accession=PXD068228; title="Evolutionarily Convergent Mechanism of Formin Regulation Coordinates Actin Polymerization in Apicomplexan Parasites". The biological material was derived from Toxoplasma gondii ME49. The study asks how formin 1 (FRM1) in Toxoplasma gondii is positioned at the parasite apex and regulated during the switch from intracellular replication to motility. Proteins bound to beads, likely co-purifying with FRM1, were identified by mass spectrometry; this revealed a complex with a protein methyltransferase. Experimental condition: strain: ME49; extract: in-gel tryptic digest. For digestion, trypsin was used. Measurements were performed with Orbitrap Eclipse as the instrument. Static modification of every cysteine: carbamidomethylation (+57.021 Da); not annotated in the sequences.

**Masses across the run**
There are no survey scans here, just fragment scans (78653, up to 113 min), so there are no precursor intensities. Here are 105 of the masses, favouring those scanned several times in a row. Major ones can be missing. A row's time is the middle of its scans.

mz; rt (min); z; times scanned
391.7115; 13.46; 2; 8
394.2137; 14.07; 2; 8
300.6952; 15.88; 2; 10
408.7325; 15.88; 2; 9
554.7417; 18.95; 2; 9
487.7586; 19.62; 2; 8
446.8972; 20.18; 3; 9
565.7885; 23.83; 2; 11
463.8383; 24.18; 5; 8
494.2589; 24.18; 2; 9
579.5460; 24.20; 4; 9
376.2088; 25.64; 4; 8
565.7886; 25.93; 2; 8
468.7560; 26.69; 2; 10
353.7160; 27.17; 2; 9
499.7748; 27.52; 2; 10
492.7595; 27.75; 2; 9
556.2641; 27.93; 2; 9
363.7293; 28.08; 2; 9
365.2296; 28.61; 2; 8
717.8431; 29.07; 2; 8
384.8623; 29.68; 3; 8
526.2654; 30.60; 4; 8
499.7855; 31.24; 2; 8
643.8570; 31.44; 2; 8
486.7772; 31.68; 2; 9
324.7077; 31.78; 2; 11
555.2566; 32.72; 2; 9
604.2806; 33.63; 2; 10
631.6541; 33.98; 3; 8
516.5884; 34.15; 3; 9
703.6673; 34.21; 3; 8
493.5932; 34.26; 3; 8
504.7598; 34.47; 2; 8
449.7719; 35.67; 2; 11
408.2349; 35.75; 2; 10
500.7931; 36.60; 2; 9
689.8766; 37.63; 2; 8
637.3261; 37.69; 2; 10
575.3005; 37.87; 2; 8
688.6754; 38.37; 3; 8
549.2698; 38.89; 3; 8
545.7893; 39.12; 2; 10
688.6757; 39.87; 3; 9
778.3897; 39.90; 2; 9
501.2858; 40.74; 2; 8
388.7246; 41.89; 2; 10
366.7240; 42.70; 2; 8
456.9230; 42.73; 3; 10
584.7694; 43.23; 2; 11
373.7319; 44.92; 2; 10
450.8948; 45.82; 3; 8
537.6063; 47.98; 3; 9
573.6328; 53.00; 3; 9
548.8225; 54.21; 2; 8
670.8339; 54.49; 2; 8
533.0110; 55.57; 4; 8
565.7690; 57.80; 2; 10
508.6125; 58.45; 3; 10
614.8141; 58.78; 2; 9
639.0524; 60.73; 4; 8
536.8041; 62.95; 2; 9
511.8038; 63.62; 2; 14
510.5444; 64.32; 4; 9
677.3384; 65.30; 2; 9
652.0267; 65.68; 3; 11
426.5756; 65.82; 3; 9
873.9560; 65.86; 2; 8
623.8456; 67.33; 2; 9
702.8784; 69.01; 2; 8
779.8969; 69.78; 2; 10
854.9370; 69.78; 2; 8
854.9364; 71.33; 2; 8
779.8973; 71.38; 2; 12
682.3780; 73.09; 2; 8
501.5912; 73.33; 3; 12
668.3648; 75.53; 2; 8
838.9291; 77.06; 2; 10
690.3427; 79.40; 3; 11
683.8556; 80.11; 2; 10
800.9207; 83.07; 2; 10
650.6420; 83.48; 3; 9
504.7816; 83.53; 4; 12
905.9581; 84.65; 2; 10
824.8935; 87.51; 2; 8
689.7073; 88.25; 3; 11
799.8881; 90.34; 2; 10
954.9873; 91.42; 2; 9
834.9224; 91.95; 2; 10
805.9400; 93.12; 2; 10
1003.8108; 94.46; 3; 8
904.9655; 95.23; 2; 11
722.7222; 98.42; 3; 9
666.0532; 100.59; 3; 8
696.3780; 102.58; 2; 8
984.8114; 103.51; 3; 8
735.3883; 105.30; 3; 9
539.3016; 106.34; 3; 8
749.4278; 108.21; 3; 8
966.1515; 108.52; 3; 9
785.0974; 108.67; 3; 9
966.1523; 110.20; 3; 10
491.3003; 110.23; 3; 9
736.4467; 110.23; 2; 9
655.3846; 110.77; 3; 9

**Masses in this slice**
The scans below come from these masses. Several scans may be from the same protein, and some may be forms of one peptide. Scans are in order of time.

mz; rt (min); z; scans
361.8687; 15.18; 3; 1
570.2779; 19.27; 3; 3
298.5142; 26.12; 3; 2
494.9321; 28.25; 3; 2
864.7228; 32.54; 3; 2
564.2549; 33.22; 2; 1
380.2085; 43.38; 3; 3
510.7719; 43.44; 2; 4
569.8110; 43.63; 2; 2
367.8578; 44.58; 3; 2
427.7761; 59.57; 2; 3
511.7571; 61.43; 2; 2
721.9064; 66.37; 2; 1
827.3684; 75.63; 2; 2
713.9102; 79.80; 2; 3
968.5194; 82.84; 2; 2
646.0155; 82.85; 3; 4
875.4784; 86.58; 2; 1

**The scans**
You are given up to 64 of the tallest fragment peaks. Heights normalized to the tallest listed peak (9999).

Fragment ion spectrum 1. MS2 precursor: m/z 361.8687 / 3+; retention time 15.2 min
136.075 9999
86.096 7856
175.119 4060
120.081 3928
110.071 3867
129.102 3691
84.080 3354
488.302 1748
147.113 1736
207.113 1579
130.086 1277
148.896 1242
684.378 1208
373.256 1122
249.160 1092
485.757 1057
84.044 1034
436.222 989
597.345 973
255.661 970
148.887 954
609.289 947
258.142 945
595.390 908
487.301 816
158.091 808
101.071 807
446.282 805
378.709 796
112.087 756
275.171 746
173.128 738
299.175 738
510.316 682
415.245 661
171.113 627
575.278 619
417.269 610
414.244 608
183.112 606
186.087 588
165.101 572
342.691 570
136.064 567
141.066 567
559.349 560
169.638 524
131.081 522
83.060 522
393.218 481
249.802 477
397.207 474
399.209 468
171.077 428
Candidates, best first: {"ANLTSSHVVR": "99%"}
From: Carrier superfamily protein (TGME49_248320, A0A125YYN4)
Ion assignments: 86.096: L/I immonium, 175.119: y1, 110.071: H immonium, 684.378: y6, 373.256: y3, 597.345: y5, 255.661: y4++, 158.091: a2, 112.087: R-NH3 immonium, 299.175: b3, 510.316: y4, 186.087: b2, 342.691: y6++, 393.218: y7++

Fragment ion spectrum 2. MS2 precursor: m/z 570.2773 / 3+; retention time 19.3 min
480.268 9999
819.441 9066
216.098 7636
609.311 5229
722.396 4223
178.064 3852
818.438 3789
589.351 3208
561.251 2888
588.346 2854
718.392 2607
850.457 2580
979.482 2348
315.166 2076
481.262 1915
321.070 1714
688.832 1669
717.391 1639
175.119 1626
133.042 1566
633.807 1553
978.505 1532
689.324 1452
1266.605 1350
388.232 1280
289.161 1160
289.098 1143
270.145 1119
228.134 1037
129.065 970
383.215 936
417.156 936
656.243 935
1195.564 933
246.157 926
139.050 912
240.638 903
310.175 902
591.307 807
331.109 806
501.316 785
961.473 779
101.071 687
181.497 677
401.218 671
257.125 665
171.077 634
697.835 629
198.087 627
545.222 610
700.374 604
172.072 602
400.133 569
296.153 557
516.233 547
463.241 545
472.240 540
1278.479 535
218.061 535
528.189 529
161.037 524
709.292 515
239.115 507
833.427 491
Candidates, best first: {"TNVQAGCQQIEPHAR": "99%"}
From: Carrier superfamily protein (TGME49_248320, A0A125YYN4)
Ion assignments: 480.268: y4, 216.098: b2, 609.311: y5, 722.396: y6, 850.457: y7, 315.166: b3, 688.832: y12-H2O++, 175.119: y1, 133.042: C(cam) immonium, 633.807: y11++, 978.505: y8, 689.324: y12-NH3++, 1266.605: y11, 289.098: internal-CQ, 228.134: internal-VQ, 129.065: internal-AG, 383.215: y3, 417.156: internal-CQQ, 1195.564: y10, 246.157: y2, 240.638: y4++, 591.307: y5-H2O, 101.071: Q immonium, 257.125: internal-QQ, 697.835: y12++, 198.087: b2-H2O, 296.153: y5-H2O++, 463.241: y4-NH3, 218.061: internal-GC, 833.427: y7-NH3

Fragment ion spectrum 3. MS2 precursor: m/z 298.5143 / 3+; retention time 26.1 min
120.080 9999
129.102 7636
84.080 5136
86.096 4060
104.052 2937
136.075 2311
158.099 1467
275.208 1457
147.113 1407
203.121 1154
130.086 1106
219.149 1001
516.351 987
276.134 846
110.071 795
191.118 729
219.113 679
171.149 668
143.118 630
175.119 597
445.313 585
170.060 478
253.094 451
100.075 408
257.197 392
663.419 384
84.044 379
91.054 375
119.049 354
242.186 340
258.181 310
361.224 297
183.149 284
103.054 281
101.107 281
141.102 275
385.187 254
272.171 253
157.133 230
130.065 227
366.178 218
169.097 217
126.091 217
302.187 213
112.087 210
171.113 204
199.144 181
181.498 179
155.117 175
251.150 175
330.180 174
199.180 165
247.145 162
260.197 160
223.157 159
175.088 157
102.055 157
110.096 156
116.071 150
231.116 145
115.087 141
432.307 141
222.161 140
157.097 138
Candidates, best first: {"MVFAGIKK": "99%"}
From: Cytochrome c, putative (TGME49_219750, A0A125YIF5)
Ion assignments: 120.080: F immonium, 129.102: y1-H2O, 84.080: K-NH3 immonium, 86.096: L/I immonium, 104.052: M immonium, 275.208: y2, 147.113: y1, 203.121: a2, 130.086: y1-NH3, 219.149: internal-VF-CO, 516.351: y5, 276.134: internal-FAG, 191.118: internal-FA-CO, 219.113: internal-FA, 143.118: internal-GI-CO, 445.313: y4, 257.197: y2-H2O, 663.419: y6, 242.186: internal-IK, 258.181: y2-NH3, 101.107: K immonium, 171.113: internal-GI, 247.145: internal-VF, 231.116: b2

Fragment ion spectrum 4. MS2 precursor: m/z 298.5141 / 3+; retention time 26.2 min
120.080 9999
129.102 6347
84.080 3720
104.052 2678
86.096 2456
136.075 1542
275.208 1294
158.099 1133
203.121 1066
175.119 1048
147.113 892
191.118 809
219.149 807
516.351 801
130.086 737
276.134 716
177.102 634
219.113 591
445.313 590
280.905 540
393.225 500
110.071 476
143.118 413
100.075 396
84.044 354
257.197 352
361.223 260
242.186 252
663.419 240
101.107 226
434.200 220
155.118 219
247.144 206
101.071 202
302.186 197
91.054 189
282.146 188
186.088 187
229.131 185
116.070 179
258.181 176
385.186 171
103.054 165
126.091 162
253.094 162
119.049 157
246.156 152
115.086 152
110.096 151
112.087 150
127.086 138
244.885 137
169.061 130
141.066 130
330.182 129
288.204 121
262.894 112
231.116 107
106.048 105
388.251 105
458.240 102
The same precursor as scan 3 and at about the same time. Shared peaks include scan 3's b2, y1, y2, y4, y5 and y6.
Candidates, best first: {"MVFAGIKK": "98%"}
From: Cytochrome c, putative (TGME49_219750, A0A125YIF5)
Ion assignments: 120.080: F immonium, 129.102: y1-H2O, 84.080: K-NH3 immonium, 104.052: M immonium, 86.096: L/I immonium, 275.208: y2, 203.121: a2, 147.113: y1, 191.118: internal-FA-CO, 219.149: internal-VF-CO, 516.351: y5, 130.086: y1-NH3, 276.134: internal-FAG, 219.113: internal-FA, 445.313: y4, 257.197: y2-H2O, 242.186: internal-IK, 663.419: y6, 101.107: K immonium, 247.144: internal-VF, 258.181: y2-NH3, 231.116: b2

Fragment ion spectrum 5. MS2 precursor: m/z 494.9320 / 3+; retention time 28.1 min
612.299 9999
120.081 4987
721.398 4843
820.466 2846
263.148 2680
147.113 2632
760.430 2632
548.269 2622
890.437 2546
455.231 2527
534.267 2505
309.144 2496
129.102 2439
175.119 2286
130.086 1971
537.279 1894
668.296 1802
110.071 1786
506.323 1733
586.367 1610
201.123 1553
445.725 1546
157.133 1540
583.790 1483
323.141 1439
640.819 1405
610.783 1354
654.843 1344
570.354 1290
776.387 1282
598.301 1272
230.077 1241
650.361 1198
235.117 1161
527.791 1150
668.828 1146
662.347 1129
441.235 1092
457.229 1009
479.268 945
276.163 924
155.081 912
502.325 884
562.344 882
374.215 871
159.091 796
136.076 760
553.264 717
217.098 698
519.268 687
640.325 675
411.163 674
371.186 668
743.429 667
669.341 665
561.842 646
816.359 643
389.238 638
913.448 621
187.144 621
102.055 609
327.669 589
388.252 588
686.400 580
Candidates, best first: {"RRPDESPAWAGIK": "99%"}
From: Carrier superfamily protein (TGME49_248320, A0A125YYN4)
Ion assignments: 612.299: b11++, 263.148: b4++, 147.113: y1, 548.269: b9++, 455.231: b8++, 129.102: y1-H2O, 130.086: y1-NH3, 583.790: b10++, 654.843: y12-H2O++, 159.091: W immonium, 371.186: b6++, 102.055: E immonium, 327.669: b5++, 388.252: y4

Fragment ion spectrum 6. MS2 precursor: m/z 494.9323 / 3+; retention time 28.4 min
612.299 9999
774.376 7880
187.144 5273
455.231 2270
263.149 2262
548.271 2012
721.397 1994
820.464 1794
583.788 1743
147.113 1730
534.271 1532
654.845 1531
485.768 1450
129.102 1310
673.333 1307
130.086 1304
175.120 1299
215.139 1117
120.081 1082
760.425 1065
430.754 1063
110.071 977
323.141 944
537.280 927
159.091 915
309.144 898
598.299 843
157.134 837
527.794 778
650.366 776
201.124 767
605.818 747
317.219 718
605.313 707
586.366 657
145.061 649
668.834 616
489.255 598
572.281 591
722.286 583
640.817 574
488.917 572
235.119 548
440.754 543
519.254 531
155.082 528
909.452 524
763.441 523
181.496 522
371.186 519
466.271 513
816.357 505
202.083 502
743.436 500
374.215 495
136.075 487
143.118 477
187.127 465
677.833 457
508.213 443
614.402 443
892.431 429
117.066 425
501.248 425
Same precursor as scan 5 and at about the same time. Recurring here: scan 5's b4++, b6++, b8++, b9++, b10++, b11++ and y1.
Candidates, best first: {"RRPDESPAWAGIK": "99%"}
From: Carrier superfamily protein (TGME49_248320, A0A125YYN4)
Ion assignments: 612.299: b11++, 455.231: b8++, 263.149: b4++, 548.271: b9++, 583.788: b10++, 147.113: y1, 654.845: y12-H2O++, 129.102: y1-H2O, 130.086: y1-NH3, 159.091: W immonium, 317.219: y3, 489.255: precursor-NH3+++, 909.452: b8, 371.186: b6++, 892.431: b8-NH3

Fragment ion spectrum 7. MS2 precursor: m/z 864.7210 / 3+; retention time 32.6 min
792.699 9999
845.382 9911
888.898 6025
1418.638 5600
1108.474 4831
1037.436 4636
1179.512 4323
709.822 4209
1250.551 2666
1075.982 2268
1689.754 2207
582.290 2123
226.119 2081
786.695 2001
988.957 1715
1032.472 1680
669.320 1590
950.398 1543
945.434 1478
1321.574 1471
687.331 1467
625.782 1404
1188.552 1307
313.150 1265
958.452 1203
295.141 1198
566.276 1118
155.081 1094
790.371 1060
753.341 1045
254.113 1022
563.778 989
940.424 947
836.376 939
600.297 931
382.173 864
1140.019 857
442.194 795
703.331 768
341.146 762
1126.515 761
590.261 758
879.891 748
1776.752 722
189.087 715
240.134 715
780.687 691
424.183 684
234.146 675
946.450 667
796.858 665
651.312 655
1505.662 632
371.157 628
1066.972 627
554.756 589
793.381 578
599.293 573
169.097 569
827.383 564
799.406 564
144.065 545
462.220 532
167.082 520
Candidates, best first: {"DTPGASSSLSPSSPAAAASCSHSSSASK": "99%"}
From: Carrier superfamily protein (TGME49_248320, A0A125YYN4)
Ion assignments: 792.699: y26+++, 845.382: y18++, 888.898: y19++, 1418.638: y15, 1108.474: y11, 1037.436: y10, 1179.512: y12, 709.822: y15++, 1250.551: y13, 1075.982: y23++, 1689.754: y18, 226.119: internal-PGA, 988.957: y21++, 1032.472: y22++, 950.398: y9, 945.434: y20++, 1321.574: y14, 625.782: y13++, 1188.552: y26++, 313.150: internal-PGAS, 566.276: y6, 155.081: internal-PG, 790.371: y8, 753.341: y16++, 836.376: y18-H2O++, 1140.019: y25++, 442.194: b5, 590.261: y12++, 879.891: y19-H2O++, 189.087: a2, 240.134: internal-PAA, 424.183: b5-H2O, 234.146: y2, 796.858: y17++, 1505.662: y16, 371.157: b4, 1066.972: y23-H2O++, 169.097: internal-PA, 462.220: y5-NH3

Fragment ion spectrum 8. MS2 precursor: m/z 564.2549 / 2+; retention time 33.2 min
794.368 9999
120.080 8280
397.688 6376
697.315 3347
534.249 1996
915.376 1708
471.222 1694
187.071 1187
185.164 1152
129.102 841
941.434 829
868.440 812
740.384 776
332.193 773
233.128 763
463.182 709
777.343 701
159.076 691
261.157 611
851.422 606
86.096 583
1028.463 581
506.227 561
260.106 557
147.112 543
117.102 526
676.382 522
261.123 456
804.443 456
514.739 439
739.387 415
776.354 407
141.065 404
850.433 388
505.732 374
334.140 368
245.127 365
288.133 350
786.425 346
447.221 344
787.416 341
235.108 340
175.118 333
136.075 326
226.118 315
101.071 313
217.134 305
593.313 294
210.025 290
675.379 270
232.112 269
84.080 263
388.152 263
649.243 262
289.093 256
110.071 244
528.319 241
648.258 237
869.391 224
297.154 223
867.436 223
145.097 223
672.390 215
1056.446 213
Candidates, best first: {"ADFPYSDANK": "99%"}
From: Cytochrome c, putative (TGME49_219750, A0A125YIF5)
Ion assignments: 794.368: y7, 120.080: F immonium, 397.688: y7++, 697.315: y6, 534.249: y5, 471.222: y8++, 187.071: b2, 129.102: y1-H2O, 941.434: y8, 332.193: y3, 233.128: internal-PY-CO, 463.182: internal-PYSD, 777.343: y7-NH3, 159.076: a2, 261.157: y2, 147.112: y1, 261.123: internal-PY, 776.354: y7-H2O, 334.140: b3, 245.127: internal-FP, 447.221: y4, 136.075: Y immonium, 217.134: internal-FP-CO, 84.080: K-NH3 immonium, 648.258: internal-PYSDAN

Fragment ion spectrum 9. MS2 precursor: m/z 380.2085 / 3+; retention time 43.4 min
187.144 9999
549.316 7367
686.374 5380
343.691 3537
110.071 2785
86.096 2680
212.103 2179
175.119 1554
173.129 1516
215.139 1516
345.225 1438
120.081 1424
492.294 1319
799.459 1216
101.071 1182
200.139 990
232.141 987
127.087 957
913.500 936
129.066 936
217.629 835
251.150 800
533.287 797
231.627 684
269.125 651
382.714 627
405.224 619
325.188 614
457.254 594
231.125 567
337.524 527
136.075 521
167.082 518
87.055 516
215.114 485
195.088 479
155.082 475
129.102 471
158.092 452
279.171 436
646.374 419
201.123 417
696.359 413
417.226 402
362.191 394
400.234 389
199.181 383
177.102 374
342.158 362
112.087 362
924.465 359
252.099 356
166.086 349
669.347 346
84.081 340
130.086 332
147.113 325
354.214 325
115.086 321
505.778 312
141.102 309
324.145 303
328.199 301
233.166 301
Candidates, best first: {"AGPNLHGFIGR": "99%"}
From: Cytochrome c, putative (TGME49_219750, A0A125YIF5)
Ion assignments: 549.316: y5, 686.374: y6, 343.691: y6++, 110.071: H immonium, 86.096: L/I immonium, 212.103: internal-PN, 175.119: y1, 345.225: y3, 120.081: F immonium, 492.294: y4, 799.459: y7, 101.071: a2, 232.141: y2, 127.087: internal-GP-CO, 913.500: y8, 129.066: b2, 251.150: internal-LH, 269.125: internal-GPN, 325.188: internal-PNL, 457.254: y8++, 337.524: y9+++, 87.055: N immonium, 215.114: y2-NH3, 195.088: internal-HG, 155.082: internal-GP, 158.092: y1-NH3, 400.234: y7++, 342.158: internal-HGF, 112.087: R-NH3 immonium, 669.347: y6-NH3, 505.778: y9++, 328.199: y3-NH3

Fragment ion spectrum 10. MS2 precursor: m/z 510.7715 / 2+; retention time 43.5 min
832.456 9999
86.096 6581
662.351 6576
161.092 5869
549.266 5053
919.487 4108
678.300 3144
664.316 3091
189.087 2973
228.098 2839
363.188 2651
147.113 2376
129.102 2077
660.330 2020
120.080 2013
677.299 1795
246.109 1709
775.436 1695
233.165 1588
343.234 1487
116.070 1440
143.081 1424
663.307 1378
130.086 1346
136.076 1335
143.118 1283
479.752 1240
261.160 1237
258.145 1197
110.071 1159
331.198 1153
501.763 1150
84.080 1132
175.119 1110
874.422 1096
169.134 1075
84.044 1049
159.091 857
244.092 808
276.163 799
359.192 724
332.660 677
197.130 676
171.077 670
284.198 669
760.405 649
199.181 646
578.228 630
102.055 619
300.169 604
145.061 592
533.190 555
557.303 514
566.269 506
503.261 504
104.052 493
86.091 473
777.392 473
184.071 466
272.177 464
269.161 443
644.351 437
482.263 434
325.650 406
Candidates, best first: {"TSGIIWSEK": "99%"}
From: Cytochrome c, putative (TGME49_219750, A0A125YIF5)
Ion assignments: 832.456: y7, 86.096: L/I immonium, 662.351: y5, 161.092: a2, 549.266: y4, 919.487: y8, 189.087: b2, 228.098: b3-H2O, 363.188: y3, 147.113: y1, 129.102: y1-H2O, 246.109: b3, 775.436: y6, 130.086: y1-NH3, 258.145: y2-H2O, 331.198: a4, 501.763: precursor-H2O++, 84.080: K-NH3 immonium, 874.422: b8, 84.044: E-H2O immonium, 159.091: W immonium, 359.192: b4, 171.077: b2-H2O, 284.198: internal-GII, 102.055: E immonium, 300.169: internal-IW, 145.061: internal-SG, 272.177: internal-IW-CO

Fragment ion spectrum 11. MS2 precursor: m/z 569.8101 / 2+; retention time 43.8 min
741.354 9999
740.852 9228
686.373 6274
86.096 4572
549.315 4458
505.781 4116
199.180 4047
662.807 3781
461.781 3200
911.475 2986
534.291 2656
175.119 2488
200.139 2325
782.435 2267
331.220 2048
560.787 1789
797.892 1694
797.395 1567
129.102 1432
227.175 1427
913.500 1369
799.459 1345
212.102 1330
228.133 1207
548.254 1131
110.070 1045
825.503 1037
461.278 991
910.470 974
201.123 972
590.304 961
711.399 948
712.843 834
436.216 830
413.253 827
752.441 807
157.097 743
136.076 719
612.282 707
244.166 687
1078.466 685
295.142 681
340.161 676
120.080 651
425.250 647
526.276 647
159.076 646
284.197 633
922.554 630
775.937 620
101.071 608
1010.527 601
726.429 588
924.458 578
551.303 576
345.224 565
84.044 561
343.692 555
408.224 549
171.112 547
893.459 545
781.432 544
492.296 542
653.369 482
Same neutral mass as scan 9, in a different charge state and at about the same time. Shared peaks include scan 9's y3, y4, y5, y6, y6++, y7, y8 and y9++.
Candidates, best first: {"AGPNLHGFIGR": "99%"}
From: Cytochrome c, putative (TGME49_219750, A0A125YIF5)
Ion assignments: 686.373: y6, 86.096: L/I immonium, 549.315: y5, 505.781: y9++, 534.291: y10++, 175.119: y1, 782.435: y7-NH3, 913.500: y8, 799.459: y7, 110.070: H immonium, 590.304: b6, 436.216: b5-NH3, 340.161: b4, 120.080: F immonium, 101.071: a2, 345.224: y3, 343.692: y6++, 492.296: y4

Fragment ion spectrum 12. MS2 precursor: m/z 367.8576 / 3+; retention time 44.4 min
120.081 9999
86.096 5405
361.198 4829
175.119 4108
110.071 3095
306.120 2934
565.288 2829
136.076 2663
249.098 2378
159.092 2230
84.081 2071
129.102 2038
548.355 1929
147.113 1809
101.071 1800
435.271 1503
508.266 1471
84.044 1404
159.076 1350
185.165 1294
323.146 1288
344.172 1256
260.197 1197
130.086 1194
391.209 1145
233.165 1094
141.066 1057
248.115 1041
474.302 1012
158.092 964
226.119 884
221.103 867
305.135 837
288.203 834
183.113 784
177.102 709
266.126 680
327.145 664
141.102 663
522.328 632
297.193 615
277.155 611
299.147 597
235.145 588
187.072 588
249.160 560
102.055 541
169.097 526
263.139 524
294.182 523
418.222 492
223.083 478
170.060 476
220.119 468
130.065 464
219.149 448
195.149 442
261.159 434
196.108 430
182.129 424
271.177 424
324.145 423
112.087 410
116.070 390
Candidates, best first: {"QHGLTGFWR": "99%"}
From: Carrier superfamily protein (TGME49_248320, A0A125YYN4)
Ion assignments: 120.081: F immonium, 86.096: L/I immonium, 361.198: y2, 175.119: y1, 110.071: H immonium, 306.120: b3-NH3, 565.288: y4, 249.098: b2-NH3, 159.092: W immonium, 101.071: a1, 508.266: y3, 84.044: Q-NH3 immonium, 159.076: internal-TG, 323.146: b3, 344.172: y2-NH3, 141.066: internal-TG-H2O, 248.115: b2-H2O, 158.092: y1-NH3, 305.135: b3-H2O, 266.126: b2, 418.222: b4-H2O, 112.087: R-NH3 immonium

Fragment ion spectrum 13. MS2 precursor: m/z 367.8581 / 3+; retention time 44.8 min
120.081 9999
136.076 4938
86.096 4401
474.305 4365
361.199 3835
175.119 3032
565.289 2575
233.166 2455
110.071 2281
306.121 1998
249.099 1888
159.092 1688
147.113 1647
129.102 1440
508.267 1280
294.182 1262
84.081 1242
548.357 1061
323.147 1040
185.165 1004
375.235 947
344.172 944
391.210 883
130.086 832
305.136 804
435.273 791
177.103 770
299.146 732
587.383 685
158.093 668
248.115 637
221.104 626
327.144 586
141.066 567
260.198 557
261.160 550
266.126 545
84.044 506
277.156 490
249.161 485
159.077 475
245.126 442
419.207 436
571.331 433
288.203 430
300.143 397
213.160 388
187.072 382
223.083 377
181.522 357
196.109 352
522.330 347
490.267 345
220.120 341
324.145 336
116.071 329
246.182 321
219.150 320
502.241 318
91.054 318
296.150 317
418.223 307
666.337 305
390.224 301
The same precursor as scan 12 and at about the same time. Recurring here: that scan's b2, b3, y1, y2, y3 and y4.
Candidates, best first: {"QHGLTGFWR": "99%"}
From: Carrier superfamily protein (TGME49_248320, A0A125YYN4)
Ion assignments: 120.081: F immonium, 86.096: L/I immonium, 361.199: y2, 175.119: y1, 565.289: y4, 110.071: H immonium, 306.121: b3-NH3, 249.099: b2-NH3, 159.092: W immonium, 508.267: y3, 323.147: b3, 344.172: y2-NH3, 305.136: b3-H2O, 158.093: y1-NH3, 248.115: b2-H2O, 141.066: internal-TG-H2O, 266.126: b2, 84.044: Q-NH3 immonium, 159.077: internal-TG, 419.207: b4-NH3, 418.223: b4-H2O, 666.337: y5

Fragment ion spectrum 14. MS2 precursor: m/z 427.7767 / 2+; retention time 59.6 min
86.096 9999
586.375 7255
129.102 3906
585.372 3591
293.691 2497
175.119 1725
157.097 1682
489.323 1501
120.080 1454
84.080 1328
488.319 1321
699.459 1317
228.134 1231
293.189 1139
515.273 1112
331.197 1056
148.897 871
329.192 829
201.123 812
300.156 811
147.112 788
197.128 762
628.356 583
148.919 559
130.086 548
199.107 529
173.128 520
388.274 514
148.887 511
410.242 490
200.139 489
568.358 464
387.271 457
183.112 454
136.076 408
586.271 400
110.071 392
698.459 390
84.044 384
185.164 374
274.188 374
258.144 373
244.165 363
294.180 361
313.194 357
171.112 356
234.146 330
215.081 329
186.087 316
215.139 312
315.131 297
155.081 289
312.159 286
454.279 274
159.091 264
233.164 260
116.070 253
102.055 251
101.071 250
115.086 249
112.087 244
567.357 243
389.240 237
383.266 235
Candidates, best first: {"GVLPTLVR": "99%"}
From: Carrier superfamily protein (TGME49_248320, A0A125YYN4)
Ion assignments: 86.096: L/I immonium, 129.102: a2, 585.372: y5, 175.119: y1, 157.097: b2, 488.319: y4, 293.189: y5++, 387.271: y3, 698.459: y6, 274.188: y2, 112.087: R-NH3 immonium, 567.357: y5-H2O

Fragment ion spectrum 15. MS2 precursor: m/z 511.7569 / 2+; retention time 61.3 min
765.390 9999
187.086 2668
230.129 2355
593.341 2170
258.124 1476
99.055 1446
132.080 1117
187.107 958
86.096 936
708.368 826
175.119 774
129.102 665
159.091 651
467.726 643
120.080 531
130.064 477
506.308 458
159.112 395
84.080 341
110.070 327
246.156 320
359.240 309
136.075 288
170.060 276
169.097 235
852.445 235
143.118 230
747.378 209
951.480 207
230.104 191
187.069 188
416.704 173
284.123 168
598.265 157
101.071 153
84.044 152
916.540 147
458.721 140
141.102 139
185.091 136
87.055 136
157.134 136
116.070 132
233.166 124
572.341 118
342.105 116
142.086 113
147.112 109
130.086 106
Candidates, best first: {"AWGDSFIAR": "99%"}
From: Carrier superfamily protein (TGME49_248320, A0A125YYN4)
Ion assignments: 765.390: y7, 230.129: a2, 593.341: y5, 258.124: b2, 86.096: L/I immonium, 708.368: y6, 175.119: y1, 159.091: W immonium, 467.726: y8-NH3++, 120.080: F immonium, 506.308: y4, 246.156: y2, 359.240: y3, 747.378: y7-H2O

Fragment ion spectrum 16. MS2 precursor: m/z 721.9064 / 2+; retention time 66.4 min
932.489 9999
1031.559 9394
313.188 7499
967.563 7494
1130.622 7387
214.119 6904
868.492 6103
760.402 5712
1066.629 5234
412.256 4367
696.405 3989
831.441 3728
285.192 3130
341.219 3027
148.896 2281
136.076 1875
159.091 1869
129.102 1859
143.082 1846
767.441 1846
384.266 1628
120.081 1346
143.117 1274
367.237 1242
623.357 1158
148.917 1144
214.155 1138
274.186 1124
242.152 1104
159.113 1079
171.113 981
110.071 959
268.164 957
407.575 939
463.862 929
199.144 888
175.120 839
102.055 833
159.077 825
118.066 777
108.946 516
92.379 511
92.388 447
Candidates, best first: {"AAAVVVTAPM[Oxidation]ELVR": "99%"}
From: Carrier superfamily protein (TGME49_248320, A0A125YYN4)
Ion assignments: 932.489: y8, 1031.559: y9, 313.188: b4, 967.563: y9-CH4SO, 1130.622: y10, 214.119: b3, 868.492: y8-CH4SO, 760.402: y6, 1066.629: y10-CH4SO, 412.256: b5, 696.405: y6-CH4SO, 831.441: y7, 285.192: a4, 341.219: internal-AAVV, 143.082: b2, 767.441: y7-CH4SO, 143.117: internal-AV-CO, 274.186: y2, 242.152: internal-AAV, 171.113: internal-AV, 199.144: internal-VV, 175.120: y1, 102.055: E immonium

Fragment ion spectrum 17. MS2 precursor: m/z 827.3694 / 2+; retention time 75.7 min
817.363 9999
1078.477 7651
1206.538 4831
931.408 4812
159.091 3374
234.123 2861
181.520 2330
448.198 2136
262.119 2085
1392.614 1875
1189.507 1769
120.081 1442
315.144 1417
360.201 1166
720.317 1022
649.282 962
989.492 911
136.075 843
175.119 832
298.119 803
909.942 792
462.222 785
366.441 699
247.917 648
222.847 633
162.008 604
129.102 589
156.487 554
Candidates, best first: {"NFWQFNPACEANR": "99%"}
From: Carrier superfamily protein (TGME49_248320, A0A125YYN4)
Ion assignments: 817.363: y7, 1078.477: y9, 1206.538: y10, 931.408: y8, 159.091: W immonium, 234.123: a2, 448.198: b3, 262.119: b2, 1392.614: y11, 1189.507: y10-NH3, 120.081: F immonium, 315.144: internal-WQ, 360.201: y3, 720.317: y6, 649.282: y5, 175.119: y1

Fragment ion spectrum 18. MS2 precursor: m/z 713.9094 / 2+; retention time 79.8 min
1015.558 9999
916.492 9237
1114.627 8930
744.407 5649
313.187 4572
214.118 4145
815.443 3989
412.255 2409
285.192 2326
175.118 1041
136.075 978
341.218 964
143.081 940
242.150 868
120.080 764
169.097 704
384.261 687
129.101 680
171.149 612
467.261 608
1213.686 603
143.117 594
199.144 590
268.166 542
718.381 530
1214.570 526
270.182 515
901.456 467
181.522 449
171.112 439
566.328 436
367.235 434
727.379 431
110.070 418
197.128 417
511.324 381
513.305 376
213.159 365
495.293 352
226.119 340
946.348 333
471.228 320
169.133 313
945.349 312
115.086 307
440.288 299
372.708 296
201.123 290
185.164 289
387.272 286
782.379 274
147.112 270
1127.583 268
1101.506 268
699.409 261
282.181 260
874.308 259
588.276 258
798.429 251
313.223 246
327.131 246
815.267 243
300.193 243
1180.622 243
Relative to scan 16, this peptide measures about 15.99 Da lighter. Shared peaks include scan 16's b2, b3, b4, b5 and y1. Shifted by that mass: scan 16's y6 to 744.407, y7 to 815.443, y8 to 916.492, y9 to 1015.558, y10 to 1114.627.
Candidates, best first: {"AAAVVVTAPMELVR": "99%"}
From: Carrier superfamily protein (TGME49_248320, A0A125YYN4)
Ion assignments: 1015.558: y9, 916.492: y8, 1114.627: y10, 744.407: y6, 313.187: b4, 214.118: b3, 815.443: y7, 412.255: b5, 285.192: a4, 175.118: y1, 341.218: internal-AAVV, 143.081: b2, 242.150: internal-AAV, 169.097: internal-AP, 384.261: a5, 171.149: internal-VV-CO, 1213.686: y11, 143.117: internal-AV-CO, 199.144: internal-VV, 270.182: internal-AVV, 171.112: internal-AV, 727.379: y6-NH3, 511.324: b6, 213.159: internal-LV, 471.228: internal-PMEL, 115.086: a2, 201.123: internal-VT, 185.164: internal-LV-CO, 387.272: y3, 282.181: internal-VVT-H2O, 300.193: internal-VVT

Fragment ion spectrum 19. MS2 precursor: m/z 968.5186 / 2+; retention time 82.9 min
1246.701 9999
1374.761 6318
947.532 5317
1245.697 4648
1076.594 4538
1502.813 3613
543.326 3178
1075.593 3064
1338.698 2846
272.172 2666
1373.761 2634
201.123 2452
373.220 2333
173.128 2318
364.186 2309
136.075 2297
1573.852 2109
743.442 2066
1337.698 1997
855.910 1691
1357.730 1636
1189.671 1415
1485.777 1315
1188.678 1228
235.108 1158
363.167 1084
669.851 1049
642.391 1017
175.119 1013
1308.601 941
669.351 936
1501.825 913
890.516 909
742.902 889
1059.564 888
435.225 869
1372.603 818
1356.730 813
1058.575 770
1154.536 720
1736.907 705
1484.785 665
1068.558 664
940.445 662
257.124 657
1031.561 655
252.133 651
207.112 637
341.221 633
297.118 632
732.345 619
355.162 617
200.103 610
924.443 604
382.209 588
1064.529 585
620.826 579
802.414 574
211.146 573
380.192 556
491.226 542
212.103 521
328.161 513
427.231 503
Candidates, best first: {"TVYAQQGLQGFTVGLTPR": "99%"}
From: Carrier superfamily protein (TGME49_248320, A0A125YYN4)
Ion assignments: 947.532: y9, 1245.697: y12, 543.326: y5, 1075.593: y10, 272.172: y2, 1373.761: y13, 201.123: b2, 373.220: y3, 173.128: a2, 364.186: b3, 136.075: Y immonium, 743.442: y7, 1189.671: y11 isotope, 1188.678: y11, 235.108: internal-YA, 363.167: internal-YAQ, 642.391: y6, 175.119: y1, 1501.825: y14, 890.516: y8, 742.902: y14-NH3++, 435.225: b4, 1356.730: y13-NH3, 1058.575: y10-NH3, 1484.785: y14-NH3, 257.124: internal-QQ, 207.112: internal-YA-CO, 200.103: internal-AQ, 491.226: internal-YAQQ, 328.161: internal-AQQ, 427.231: internal-QQGL

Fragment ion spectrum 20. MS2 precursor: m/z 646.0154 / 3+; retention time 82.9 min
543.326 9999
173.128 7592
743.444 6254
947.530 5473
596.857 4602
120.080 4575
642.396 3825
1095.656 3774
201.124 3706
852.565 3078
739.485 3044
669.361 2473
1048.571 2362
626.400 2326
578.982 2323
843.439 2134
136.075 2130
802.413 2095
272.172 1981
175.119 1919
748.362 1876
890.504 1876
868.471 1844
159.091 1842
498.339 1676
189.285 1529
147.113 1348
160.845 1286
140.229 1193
The same neutral mass as scan 19, at another charge and at about the same time. Shared peaks include scan 19's b2, y1, y2, y5, y6, y7, y8 and y9.
Candidates, best first: {"TVYAQQGLQGFTVGLTPR": "99%"}
From: Carrier superfamily protein (TGME49_248320, A0A125YYN4)
Ion assignments: 543.326: y5, 173.128: a2, 743.444: y7, 947.530: y9, 120.080: F immonium, 642.396: y6, 201.124: b2, 843.439: b8-H2O, 136.075: Y immonium, 272.172: y2, 175.119: y1, 748.362: b7, 890.504: y8, 868.471: y16++
Another precursor seems to contribute: VPNELLQPLLR (2+), giving 498.339: y4, 626.400: y5, 739.485: y6, 852.565: y7, 1095.656: y9

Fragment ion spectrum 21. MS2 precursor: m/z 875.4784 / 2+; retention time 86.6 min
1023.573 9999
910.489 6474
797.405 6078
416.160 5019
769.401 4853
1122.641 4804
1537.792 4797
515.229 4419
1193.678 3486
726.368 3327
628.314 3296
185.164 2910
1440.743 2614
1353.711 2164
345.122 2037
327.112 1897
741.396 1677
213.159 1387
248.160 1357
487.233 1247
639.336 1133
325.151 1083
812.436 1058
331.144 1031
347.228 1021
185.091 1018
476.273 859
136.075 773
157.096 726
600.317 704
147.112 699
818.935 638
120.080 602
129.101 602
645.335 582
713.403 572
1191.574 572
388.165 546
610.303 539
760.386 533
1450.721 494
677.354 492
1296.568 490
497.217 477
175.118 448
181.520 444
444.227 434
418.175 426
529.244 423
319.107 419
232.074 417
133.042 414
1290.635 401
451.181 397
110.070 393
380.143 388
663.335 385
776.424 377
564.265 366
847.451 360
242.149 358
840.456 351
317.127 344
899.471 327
Candidates, best first: {"IVPSCAVLLASYEVTK": "99%"}
From: Carrier superfamily protein (TGME49_248320, A0A125YYN4)
Ion assignments: 1023.573: y9, 910.489: y8, 797.405: y7, 416.160: internal-PSCA, 769.401: y14++, 1122.641: y10, 1537.792: y14, 515.229: internal-PSCAV, 1193.678: y11, 726.368: y6, 628.314: b6, 185.164: a2, 1440.743: y13, 1353.711: y12, 345.122: internal-PSC, 327.112: internal-PSC-H2O, 213.159: b2, 248.160: y2, 639.336: y5, 331.144: internal-CAV, 347.228: y3, 185.091: internal-PS, 476.273: y4, 136.075: Y immonium, 157.096: internal-PS-CO, 600.317: a6, 147.112: y1, 818.935: y15++, 129.101: y1-H2O, 610.303: b6-H2O, 677.354: y12++, 444.227: internal-CAVL, 418.175: internal-SCAV, 319.107: internal-SCA, 232.074: internal-CA, 133.042: C(cam) immonium, 451.181: internal-ASYE, 380.143: internal-SYE

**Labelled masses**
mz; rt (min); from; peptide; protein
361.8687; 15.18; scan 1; ANLTSSHVVR; Carrier superfamily protein (A0A125YYN4)
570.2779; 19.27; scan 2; TNVQAGCQQIEPHAR; Carrier superfamily protein (A0A125YYN4)
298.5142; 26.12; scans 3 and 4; MVFAGIKK; Cytochrome c, putative (A0A125YIF5)
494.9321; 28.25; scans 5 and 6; RRPDESPAWAGIK; Carrier superfamily protein (A0A125YYN4)
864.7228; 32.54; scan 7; DTPGASSSLSPSSPAAAASCSHSSSASK; Carrier superfamily protein (A0A125YYN4)
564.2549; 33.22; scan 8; ADFPYSDANK; Cytochrome c, putative (A0A125YIF5)
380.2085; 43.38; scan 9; AGPNLHGFIGR; Cytochrome c, putative (A0A125YIF5)
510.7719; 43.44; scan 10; TSGIIWSEK; Cytochrome c, putative (A0A125YIF5)
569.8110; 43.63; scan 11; AGPNLHGFIGR; Cytochrome c, putative (A0A125YIF5)
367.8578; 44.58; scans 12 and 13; QHGLTGFWR; Carrier superfamily protein (A0A125YYN4)
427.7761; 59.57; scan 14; GVLPTLVR; Carrier superfamily protein (A0A125YYN4)
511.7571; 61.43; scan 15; AWGDSFIAR; Carrier superfamily protein (A0A125YYN4)
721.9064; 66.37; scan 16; AAAVVVTAPM[Oxidation]ELVR; Carrier superfamily protein (A0A125YYN4)
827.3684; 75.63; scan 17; NFWQFNPACEANR; Carrier superfamily protein (A0A125YYN4)
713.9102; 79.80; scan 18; AAAVVVTAPMELVR; Carrier superfamily protein (A0A125YYN4)
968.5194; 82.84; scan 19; TVYAQQGLQGFTVGLTPR; Carrier superfamily protein (A0A125YYN4)
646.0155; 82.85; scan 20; TVYAQQGLQGFTVGLTPR; Carrier superfamily protein (A0A125YYN4)
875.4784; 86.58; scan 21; IVPSCAVLLASYEVTK; Carrier superfamily protein (A0A125YYN4)

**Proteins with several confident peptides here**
- Scans 1, 2, 5, 6, 7, 12, 13, 14, 15, 16, 17, 18, 19, 20 and 21: 11 peptides of Carrier superfamily protein (TGME49_248320, A0A125YYN4). These scans cover residues 29-51, 56-64, 87-99, 102-115, 150-157, 174-182, 211-238, 279-293, 311-328 and 332-347 of its 358 residues.
- Scans 3, 4, 8, 9, 10 and 11: 4 peptides of Cytochrome c, putative (TGME49_219750, A0A125YIF5). These scans cover residues 40-50, 55-73 and 91-98 of its 115 residues.